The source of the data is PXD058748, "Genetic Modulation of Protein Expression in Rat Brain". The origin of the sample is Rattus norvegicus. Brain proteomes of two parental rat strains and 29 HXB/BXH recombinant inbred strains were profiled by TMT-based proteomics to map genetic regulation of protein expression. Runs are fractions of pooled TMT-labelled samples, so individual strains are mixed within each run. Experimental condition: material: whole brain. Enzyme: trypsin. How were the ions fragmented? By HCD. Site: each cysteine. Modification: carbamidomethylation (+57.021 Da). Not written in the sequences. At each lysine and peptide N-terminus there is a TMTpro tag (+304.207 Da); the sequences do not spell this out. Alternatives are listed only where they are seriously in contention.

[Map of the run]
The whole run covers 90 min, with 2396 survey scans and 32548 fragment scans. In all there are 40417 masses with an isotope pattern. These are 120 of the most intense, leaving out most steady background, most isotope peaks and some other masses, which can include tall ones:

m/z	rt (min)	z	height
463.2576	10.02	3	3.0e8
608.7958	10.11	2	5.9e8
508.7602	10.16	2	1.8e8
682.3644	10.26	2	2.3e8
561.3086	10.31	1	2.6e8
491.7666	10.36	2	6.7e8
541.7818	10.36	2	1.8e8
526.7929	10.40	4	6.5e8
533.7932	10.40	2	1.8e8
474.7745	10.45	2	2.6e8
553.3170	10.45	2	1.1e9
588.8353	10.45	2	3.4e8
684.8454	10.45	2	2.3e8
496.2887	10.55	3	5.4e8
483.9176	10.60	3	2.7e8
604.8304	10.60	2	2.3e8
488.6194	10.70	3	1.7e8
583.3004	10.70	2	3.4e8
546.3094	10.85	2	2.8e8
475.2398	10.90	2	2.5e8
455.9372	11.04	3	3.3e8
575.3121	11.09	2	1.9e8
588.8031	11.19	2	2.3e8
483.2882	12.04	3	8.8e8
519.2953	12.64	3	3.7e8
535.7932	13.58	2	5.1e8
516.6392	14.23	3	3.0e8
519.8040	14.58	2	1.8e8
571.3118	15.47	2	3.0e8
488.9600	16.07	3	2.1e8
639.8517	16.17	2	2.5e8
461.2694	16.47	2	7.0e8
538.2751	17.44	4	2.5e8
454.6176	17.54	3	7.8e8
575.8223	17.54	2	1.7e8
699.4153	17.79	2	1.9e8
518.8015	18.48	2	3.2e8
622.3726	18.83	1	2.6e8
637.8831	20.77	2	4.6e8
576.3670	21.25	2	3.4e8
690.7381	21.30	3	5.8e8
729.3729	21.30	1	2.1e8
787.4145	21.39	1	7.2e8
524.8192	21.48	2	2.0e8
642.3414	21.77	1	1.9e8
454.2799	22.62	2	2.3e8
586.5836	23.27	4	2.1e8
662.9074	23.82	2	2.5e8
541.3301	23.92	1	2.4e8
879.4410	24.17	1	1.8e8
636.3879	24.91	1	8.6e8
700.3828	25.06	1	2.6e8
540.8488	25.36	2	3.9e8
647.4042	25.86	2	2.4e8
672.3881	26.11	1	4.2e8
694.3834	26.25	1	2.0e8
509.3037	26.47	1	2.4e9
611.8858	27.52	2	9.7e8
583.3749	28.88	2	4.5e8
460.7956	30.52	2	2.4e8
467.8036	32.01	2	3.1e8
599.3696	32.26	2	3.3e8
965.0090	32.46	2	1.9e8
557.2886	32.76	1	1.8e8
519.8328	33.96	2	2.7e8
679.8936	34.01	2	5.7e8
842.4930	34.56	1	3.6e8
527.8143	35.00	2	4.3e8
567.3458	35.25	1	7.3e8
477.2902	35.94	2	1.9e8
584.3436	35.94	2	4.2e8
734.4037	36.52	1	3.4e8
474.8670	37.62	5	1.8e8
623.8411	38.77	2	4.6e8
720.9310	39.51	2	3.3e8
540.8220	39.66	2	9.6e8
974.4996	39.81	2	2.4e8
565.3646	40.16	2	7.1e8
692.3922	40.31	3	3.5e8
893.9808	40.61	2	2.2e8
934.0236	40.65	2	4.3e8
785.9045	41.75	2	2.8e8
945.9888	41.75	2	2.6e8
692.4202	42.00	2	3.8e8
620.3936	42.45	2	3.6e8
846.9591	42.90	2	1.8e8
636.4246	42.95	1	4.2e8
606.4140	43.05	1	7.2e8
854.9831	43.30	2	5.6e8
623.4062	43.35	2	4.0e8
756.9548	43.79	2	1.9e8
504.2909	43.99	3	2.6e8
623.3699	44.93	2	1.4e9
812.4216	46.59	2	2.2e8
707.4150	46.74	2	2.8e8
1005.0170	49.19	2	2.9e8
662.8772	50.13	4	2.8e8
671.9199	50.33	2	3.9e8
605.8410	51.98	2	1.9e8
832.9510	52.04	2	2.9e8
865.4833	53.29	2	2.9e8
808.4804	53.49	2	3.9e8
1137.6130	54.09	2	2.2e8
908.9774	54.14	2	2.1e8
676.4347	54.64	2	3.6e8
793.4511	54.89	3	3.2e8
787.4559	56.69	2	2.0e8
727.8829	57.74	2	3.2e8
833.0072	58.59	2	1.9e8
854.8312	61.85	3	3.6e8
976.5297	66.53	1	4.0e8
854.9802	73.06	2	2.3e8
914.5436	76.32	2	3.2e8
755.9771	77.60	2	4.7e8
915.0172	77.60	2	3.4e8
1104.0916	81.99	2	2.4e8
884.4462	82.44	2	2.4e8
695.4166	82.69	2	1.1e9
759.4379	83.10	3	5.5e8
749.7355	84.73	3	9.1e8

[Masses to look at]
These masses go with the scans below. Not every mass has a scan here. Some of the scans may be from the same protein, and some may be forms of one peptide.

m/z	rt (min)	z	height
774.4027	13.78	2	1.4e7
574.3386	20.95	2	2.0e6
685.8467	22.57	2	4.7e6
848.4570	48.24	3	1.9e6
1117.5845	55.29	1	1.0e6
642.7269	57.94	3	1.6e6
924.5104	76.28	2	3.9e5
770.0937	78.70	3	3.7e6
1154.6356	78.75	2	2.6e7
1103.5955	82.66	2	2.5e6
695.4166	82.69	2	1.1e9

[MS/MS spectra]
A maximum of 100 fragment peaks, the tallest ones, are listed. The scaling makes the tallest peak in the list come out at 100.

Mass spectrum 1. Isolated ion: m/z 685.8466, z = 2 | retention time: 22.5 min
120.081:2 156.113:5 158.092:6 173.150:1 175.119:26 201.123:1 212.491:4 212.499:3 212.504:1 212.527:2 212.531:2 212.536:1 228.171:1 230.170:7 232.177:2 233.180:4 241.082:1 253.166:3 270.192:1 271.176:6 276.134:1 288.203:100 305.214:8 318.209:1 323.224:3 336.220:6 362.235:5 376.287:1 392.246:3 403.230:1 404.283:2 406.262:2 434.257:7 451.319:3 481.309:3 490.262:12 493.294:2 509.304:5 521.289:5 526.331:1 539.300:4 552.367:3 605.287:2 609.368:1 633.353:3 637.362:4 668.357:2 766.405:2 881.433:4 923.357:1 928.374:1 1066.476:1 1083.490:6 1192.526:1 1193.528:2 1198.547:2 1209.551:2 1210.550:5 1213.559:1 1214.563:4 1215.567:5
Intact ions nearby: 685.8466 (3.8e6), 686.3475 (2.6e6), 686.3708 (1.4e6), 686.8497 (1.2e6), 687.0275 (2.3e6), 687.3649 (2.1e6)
Annotated peaks: 175.119 y1, 288.203 y2, 403.230 y3, 490.262 y4, 605.287 y5, 362.235 b1, 509.304 b2, 637.362 b3, 766.405 b4, 881.433 b5, 1083.490 b7, 158.092 y1-NH3, 270.192 y2-H2O, 271.176 y2-NH3, 481.309 a2, 609.368 a3, 276.134 int(FQ), 120.081 Imm-F, 305.214 cleaved tag
Plausible peptides:
1. GFQEDSDIR, probability 99%

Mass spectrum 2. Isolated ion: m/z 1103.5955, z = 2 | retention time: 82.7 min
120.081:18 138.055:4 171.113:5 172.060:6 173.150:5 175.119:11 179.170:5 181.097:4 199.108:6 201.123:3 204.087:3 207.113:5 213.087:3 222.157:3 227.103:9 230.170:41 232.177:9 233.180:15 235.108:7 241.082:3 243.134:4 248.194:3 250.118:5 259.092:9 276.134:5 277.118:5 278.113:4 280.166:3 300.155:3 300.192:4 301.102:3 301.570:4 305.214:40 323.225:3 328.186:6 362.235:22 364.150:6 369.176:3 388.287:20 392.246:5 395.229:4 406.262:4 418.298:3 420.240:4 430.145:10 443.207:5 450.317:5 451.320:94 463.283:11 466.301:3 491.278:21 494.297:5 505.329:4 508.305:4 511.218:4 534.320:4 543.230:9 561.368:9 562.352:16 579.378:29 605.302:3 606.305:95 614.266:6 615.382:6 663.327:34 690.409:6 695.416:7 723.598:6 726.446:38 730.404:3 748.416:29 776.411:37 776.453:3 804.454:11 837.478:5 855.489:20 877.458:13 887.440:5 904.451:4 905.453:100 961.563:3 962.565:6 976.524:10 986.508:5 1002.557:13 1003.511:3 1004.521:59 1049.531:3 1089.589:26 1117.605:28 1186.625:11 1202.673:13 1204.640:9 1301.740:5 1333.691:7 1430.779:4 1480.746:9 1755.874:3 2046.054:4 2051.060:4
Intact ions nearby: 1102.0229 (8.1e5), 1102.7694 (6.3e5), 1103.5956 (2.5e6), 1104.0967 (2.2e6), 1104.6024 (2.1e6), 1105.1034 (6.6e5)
Annotated peaks: 451.320 y1, 579.378 y2, 726.446 y3, 855.489 y4, 1002.557 y5, 1089.589 y6, 1202.673 y7, 1301.740 y8, 1430.779 y9, 362.235 b1, 491.278 b2, 606.305 b3, 663.327 b4, 776.411 b5, 905.453 b6, 1004.521 b7, 1117.605 b8, 1204.640 b9, 1480.746 b11, 1755.874 b13, 561.368 y2-H2O, 562.352 y2-NH3, 837.478 y4-H2O, 887.440 b6-H2O, 986.508 b7-H2O, 1186.625 b9-H2O, 1333.691 b10-H2O, 463.283 a2, 748.416 a5, 877.458 a6, 976.524 a7, 171.113 int(GL), 201.123 int(LS), 207.113 int(SF-CO), 235.108 int(SF), 243.134 int(LE), 276.134 int(FQ), 277.118 int(FE), 300.155 int(GLE), 300.192 int(VLS), 364.150 int(SFE), 511.218 int(SFEF), 120.081 Imm-F, 305.214 cleaved tag
Plausible peptides:
1. GEDGLEVLSFEFQK, probability 99%

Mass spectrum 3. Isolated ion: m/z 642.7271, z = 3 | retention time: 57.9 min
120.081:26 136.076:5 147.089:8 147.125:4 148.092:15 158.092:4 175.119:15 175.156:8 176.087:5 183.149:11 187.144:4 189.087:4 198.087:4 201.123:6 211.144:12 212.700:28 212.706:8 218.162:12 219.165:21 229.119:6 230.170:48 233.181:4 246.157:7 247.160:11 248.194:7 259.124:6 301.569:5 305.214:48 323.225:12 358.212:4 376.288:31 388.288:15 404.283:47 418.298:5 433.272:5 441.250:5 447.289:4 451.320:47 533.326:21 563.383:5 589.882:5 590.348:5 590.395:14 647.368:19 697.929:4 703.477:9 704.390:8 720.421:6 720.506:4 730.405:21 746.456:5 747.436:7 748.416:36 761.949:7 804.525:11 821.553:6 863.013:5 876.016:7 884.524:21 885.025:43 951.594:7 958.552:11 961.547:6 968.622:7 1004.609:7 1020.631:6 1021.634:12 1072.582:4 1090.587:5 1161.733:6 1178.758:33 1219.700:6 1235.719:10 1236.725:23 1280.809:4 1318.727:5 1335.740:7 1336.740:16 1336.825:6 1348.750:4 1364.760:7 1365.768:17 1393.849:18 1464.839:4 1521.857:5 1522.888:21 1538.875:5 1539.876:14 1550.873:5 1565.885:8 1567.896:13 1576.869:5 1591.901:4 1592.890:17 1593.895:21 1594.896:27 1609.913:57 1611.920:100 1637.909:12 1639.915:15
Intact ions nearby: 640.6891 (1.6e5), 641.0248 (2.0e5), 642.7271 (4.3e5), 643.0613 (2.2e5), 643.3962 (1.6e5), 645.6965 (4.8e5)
Annotated peaks: 451.320 y1, 720.506 y3, 821.553 y4, 968.622 y5, 1178.758 y7, 589.882 y7++, 1336.825 y9, 1393.849 y10, 1522.888 y11, 761.949 y11++, 404.283 b1, 533.326 b2, 590.348 b3, 647.368 b4, 748.416 b5, 958.552 b7, 590.395 y2-NH3, 703.477 y3-NH3, 804.525 y4-NH3, 951.594 y5-NH3, 1161.733 y7-NH3, 730.405 b5-H2O, 376.288 a1, 720.421 a5, 358.212 int(PLF), 120.081 Imm-F, 305.214 cleaved tag
Plausible peptides:
1. VEGGTPLFTLRK, probability 99%

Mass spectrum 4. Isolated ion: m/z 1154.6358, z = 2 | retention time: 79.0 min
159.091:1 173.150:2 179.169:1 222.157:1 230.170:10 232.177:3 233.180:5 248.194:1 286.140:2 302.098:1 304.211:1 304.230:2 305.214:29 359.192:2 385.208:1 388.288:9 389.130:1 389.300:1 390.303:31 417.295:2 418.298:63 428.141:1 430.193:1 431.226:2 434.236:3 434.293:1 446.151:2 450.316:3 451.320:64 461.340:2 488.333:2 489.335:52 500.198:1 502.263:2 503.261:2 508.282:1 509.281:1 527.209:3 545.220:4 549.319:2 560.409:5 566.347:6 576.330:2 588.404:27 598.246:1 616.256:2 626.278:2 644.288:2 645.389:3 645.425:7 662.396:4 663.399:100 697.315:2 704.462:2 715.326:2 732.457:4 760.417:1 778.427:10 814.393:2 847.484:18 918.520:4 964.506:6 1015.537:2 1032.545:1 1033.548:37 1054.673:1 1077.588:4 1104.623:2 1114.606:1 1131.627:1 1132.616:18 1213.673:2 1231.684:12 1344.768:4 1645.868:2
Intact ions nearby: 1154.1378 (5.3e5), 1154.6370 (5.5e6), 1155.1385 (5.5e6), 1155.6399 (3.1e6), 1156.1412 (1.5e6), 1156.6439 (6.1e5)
Annotated peaks: 451.320 y1, 566.347 y2, 663.399 y3, 778.427 y4, 964.506 y5, 1077.588 y6, 418.298 b1, 489.335 b2, 588.404 b3, 645.425 b4, 732.457 b5, 847.484 b6, 918.520 b7, 1033.548 b8, 1132.616 b9, 1231.684 b10, 1344.768 b11, 1645.868 b13, 434.293 y1-NH3, 549.319 y2-NH3, 645.389 y3-H2O, 760.417 y4-H2O, 1015.537 b8-H2O, 1114.606 b9-H2O, 1213.673 b10-H2O, 390.303 a1, 461.340 a2, 560.409 a3, 704.462 a5, 1104.623 a9, 286.140 int(ADV), 302.098 int(DAD), 385.208 int(ADVV), 389.130 int(SDAD), 159.091 Imm-W, 305.214 cleaved tag
Plausible peptides:
1. IAVGSDADVVIWDPDK, probability 99%

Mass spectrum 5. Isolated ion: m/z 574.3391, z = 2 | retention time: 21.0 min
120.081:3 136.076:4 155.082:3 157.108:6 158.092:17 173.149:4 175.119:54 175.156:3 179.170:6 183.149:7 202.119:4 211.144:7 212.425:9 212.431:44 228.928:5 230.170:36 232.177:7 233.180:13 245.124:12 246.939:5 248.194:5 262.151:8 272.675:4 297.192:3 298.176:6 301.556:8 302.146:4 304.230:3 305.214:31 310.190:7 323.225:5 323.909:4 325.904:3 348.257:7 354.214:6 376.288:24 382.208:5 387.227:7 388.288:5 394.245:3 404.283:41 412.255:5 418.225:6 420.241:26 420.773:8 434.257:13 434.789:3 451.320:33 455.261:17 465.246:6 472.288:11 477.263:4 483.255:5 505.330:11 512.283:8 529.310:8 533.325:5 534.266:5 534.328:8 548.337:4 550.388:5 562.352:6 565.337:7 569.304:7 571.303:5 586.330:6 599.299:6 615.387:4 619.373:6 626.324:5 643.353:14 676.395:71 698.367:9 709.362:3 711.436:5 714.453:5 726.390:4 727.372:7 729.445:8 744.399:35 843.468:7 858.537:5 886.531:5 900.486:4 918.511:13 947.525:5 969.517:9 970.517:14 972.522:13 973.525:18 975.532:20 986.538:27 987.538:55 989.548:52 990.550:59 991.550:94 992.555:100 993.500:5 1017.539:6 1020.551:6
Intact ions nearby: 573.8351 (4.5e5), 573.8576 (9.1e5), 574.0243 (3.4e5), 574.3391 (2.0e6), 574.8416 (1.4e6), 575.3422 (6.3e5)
Annotated peaks: 175.119 y1, 262.151 y2, 472.288 y4, 529.310 y5, 586.330 y6, 643.353 y7, 744.399 y8, 404.283 b1, 505.330 b2, 562.352 b3, 619.373 b4, 676.395 b5, 886.531 b7, 157.108 y1-H2O, 158.092 y1-NH3, 245.124 y2-NH3, 455.261 y4-NH3, 512.283 y5-NH3, 569.304 y6-NH3, 626.324 y7-NH3, 726.390 y8-H2O, 727.372 y8-NH3, 376.288 a1, 858.537 a7, 565.337 prec-H2O++, 298.176 int(PLS), 305.214 cleaved tag
Plausible peptides:
1. VTGGGPLSR, probability 99%

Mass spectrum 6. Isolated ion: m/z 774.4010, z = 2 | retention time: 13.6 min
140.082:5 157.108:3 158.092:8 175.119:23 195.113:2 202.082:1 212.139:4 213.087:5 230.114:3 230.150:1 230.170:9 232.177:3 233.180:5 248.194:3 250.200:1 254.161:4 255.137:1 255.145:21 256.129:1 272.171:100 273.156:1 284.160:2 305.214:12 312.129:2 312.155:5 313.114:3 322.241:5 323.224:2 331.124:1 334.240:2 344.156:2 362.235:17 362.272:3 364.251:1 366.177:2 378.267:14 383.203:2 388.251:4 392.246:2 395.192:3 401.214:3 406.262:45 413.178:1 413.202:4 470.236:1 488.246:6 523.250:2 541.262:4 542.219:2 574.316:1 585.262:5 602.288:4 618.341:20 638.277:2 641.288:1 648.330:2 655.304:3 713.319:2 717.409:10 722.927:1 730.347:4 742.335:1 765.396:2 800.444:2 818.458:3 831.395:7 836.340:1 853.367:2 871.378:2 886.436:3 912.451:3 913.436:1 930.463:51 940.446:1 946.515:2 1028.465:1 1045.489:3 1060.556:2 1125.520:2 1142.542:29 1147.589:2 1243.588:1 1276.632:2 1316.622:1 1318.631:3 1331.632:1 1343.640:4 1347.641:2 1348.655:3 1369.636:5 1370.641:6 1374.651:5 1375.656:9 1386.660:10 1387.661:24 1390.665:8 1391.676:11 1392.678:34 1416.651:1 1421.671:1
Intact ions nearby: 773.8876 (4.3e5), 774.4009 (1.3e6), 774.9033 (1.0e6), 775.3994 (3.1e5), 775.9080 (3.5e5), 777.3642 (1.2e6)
Annotated peaks: 175.119 y1, 272.171 y2, 401.214 y3, 488.246 y4, 602.288 y5, 730.347 y6, 831.395 y7, 930.463 y8, 1045.489 y9, 523.250 y9++, 1142.542 y10, 406.262 b1, 618.341 b3, 717.409 b4, 818.458 b5, 946.515 b6, 1060.556 b7, 1147.589 b8, 1276.632 b9, 157.108 y1-H2O, 158.092 y1-NH3, 254.161 y2-H2O, 255.145 y2-NH3, 383.203 y3-H2O, 470.236 y4-H2O, 585.262 y5-NH3, 713.319 y6-NH3, 912.451 y8-H2O, 913.436 y8-NH3, 1028.465 y9-NH3, 1125.520 y10-NH3, 800.444 b5-H2O, 378.267 a1, 765.396 prec-H2O++, 202.082 int(NS), 213.087 int(PD), 230.114 int(TQ), 312.155 int(PDV), 313.114 int(NSE-H2O), 331.124 int(NSE), 344.156 int(TQN), 413.202 int(PDVT), 541.262 int(PDVTQ), 655.304 int(PDVTQN), 305.214 cleaved tag
Plausible peptides:
1. TPDVTQNSEPR, probability 99%

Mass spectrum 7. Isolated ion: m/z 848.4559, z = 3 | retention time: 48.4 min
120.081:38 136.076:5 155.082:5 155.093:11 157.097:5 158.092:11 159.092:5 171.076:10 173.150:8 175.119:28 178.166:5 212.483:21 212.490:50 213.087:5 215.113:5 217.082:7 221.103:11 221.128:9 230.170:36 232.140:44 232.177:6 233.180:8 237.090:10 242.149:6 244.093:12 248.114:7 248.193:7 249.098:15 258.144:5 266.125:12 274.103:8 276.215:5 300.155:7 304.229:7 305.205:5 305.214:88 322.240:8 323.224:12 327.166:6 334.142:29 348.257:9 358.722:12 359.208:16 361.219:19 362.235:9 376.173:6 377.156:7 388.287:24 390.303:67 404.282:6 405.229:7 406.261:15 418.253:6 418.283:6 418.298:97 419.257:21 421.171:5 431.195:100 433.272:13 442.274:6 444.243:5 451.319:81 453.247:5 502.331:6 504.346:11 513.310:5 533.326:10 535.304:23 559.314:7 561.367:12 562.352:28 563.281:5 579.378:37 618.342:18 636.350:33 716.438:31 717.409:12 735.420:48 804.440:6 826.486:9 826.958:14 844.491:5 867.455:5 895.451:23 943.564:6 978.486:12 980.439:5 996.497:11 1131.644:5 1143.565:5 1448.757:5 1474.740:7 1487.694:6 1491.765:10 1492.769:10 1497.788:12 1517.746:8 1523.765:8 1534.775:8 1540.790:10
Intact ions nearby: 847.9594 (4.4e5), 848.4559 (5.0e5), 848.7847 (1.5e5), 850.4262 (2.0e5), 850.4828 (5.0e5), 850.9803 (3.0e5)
Annotated peaks: 451.319 y1, 579.378 y2, 716.438 y3, 358.722 y3++, 844.491 y4, 943.564 y5, 406.261 b1, 535.304 b2, 636.350 b3, 735.420 b4, 895.451 b5, 996.497 b6, 1143.565 b7, 1487.694 b11, 561.367 y2-H2O, 562.352 y2-NH3, 826.486 y4-H2O, 618.342 b3-H2O, 717.409 b4-H2O, 978.486 b6-H2O, 867.455 a5, 242.149 int(GAL), 244.093 int(DGA), 274.103 int(TDG), 421.171 int(FTDG), 120.081 Imm-F, 305.214 cleaved tag
Plausible peptides:
1. TETVCTFTDGALVQHQK, probability 99%

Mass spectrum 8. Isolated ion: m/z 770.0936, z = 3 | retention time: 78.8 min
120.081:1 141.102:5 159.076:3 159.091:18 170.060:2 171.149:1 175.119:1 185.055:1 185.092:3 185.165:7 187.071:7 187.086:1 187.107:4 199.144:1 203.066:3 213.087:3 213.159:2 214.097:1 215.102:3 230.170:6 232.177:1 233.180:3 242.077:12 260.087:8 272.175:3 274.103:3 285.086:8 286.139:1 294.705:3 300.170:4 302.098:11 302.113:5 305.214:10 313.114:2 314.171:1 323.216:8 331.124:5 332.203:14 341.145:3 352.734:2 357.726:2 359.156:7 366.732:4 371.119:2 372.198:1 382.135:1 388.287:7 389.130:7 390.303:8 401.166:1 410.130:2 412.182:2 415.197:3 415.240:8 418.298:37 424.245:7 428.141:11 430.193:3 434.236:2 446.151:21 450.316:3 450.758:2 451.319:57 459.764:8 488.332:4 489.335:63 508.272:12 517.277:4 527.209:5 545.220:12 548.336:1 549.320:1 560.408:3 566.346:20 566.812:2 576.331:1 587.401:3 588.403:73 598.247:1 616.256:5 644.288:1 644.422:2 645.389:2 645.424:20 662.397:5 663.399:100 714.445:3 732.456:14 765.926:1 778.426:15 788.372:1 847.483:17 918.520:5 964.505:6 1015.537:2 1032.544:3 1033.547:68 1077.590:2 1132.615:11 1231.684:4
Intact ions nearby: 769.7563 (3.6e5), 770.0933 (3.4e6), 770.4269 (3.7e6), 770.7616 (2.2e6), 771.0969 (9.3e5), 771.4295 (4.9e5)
The same neutral mass as scan 4, at another charge and at about the same time. Recurring here: that scan's b9, b10, y1, y2, y3, y4, y5 and y6.
Annotated peaks: 451.319 y1, 566.346 y2, 663.399 y3, 332.203 y3++, 778.426 y4, 964.505 y5, 1077.590 y6, 418.298 b1, 489.335 b2, 588.403 b3, 645.424 b4, 732.456 b5, 847.483 b6, 918.520 b7, 1033.547 b8, 1132.615 b9, 1231.684 b10, 548.336 y2-H2O, 549.320 y2-NH3, 645.389 y3-H2O, 714.445 b5-H2O, 1015.537 b8-H2O, 390.303 a1, 560.408 a3, 159.076 int(DA-CO), 171.149 int(VV-CO), 185.055 int(SD-H2O), 185.092 int(DP-CO), 185.165 int(VI-CO), 187.071 int(DA), 187.107 int(DV-CO), 199.144 int(VV), 203.066 int(SD), 213.087 int(DP), 213.159 int(VI), 215.102 int(DV), 242.077 int(GSD-H2O), 260.087 int(GSD), 272.175 int(IW-CO), 274.103 int(SDA), 286.139 int(ADV), 300.170 int(IW), 302.098 int(DAD), 302.113 int(WD), 314.171 int(DVV), 331.124 int(GSDA), 359.156 int(VGSD), 389.130 int(SDAD), 401.166 int(DADV), 415.197 int(IWD), 159.091 Imm-W, 305.214 cleaved tag
Plausible peptides:
1. IAVGSDADVVIWDPDK, probability 99%

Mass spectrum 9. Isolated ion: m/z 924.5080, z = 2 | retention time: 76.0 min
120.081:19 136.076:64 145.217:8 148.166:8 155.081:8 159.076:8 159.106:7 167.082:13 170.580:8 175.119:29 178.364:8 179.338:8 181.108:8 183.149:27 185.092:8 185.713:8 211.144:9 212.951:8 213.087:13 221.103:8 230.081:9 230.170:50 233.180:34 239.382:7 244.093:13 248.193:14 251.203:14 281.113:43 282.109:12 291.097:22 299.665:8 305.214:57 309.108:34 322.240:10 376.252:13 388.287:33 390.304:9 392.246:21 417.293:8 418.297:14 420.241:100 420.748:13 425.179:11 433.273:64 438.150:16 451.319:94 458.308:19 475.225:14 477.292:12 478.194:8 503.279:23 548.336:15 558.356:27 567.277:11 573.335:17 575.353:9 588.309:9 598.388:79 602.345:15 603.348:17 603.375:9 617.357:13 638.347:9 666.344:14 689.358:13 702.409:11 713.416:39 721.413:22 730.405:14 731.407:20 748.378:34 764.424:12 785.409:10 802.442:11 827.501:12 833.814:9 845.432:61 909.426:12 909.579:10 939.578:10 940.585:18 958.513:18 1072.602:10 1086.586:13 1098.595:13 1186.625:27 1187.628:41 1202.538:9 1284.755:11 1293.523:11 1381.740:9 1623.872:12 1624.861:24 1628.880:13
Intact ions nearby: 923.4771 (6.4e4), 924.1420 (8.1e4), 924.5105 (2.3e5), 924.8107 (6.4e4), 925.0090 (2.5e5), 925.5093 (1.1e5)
Annotated peaks: 451.319 y1, 598.388 y2, 713.416 y3, 939.578 y5, 420.241 b1, 567.277 b2, 666.344 b3, 909.426 b5, 503.279 b2-CH4SO, 602.345 b3-CH4SO, 730.405 b4-CH4SO, 845.432 b5-CH4SO, 958.513 b6-CH4SO, 1186.625 b8-CH4SO, 392.246 a1, 638.347 a3, 120.081 Imm-F, 305.214 cleaved tag
Plausible peptides:
1. DM(ox)VQDLLDFK, probability 99%

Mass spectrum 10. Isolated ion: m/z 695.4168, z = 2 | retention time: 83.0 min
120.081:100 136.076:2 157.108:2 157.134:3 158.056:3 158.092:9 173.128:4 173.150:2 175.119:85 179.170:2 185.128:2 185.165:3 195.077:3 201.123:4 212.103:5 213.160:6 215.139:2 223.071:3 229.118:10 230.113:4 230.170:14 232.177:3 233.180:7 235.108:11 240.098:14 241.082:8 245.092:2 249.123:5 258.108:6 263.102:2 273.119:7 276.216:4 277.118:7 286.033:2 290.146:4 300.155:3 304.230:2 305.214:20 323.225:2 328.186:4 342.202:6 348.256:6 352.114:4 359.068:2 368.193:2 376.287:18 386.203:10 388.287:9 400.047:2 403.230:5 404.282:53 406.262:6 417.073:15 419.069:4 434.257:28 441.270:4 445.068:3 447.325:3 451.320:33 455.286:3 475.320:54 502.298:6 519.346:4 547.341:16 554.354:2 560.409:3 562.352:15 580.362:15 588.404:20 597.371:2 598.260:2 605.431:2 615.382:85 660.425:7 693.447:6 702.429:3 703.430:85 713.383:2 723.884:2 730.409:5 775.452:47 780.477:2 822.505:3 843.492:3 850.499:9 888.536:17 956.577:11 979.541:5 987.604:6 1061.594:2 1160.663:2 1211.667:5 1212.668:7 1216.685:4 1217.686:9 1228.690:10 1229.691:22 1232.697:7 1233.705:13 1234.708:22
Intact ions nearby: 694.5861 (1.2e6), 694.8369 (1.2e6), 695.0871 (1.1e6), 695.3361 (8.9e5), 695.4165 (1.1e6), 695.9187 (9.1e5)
Annotated peaks: 175.119 y1, 290.146 y2, 403.230 y3, 502.298 y4, 615.382 y5, 730.409 y6, 843.492 y7, 956.577 y8, 434.257 b1, 547.341 b2, 660.425 b3, 775.452 b4, 888.536 b5, 987.604 b6, 157.108 y1-H2O, 158.092 y1-NH3, 273.119 y2-NH3, 386.203 y3-NH3, 597.371 y5-H2O, 713.383 y6-NH3, 406.262 a1, 519.346 a2, 328.186 int(DLV), 342.202 int(IID), 441.270 int(IDLV), 455.286 int(IIDL), 305.214 cleaved tag
Plausible peptides:
1. EIIDLVLDR, probability 99%

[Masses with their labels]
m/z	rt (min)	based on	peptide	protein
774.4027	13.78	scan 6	TPDVTQNSEPR	Homer1
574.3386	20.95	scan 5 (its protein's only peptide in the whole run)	VTGGGPLSR	Ankrd34a (rests on one peptide)
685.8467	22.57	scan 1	GFQEDSDIR	Atp13a1
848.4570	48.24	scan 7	TETVCTFTDGALVQHQK	Fabp5
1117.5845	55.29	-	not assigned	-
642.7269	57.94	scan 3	VEGGTPLFTLRK	Dlst
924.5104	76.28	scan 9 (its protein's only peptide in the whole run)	DM(ox)VQDLLDFK	a variant or close relative of Cul4b (rests on one peptide)
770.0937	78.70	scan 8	IAVGSDADVVIWDPDK	Crmp1
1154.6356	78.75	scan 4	IAVGSDADVVIWDPDK	Crmp1
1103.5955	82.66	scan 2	GEDGLEVLSFEFQK	Atp13a1
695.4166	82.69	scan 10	EIIDLVLDR	Tuba1a (or a close relative)

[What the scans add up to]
- Scans 1 and 2: 2 peptides of Endoplasmic reticulum transmembrane helix translocase (Atp13a1, A6KAB6). These scans cover residues 157-170 and 202-210 of its 1197 residues.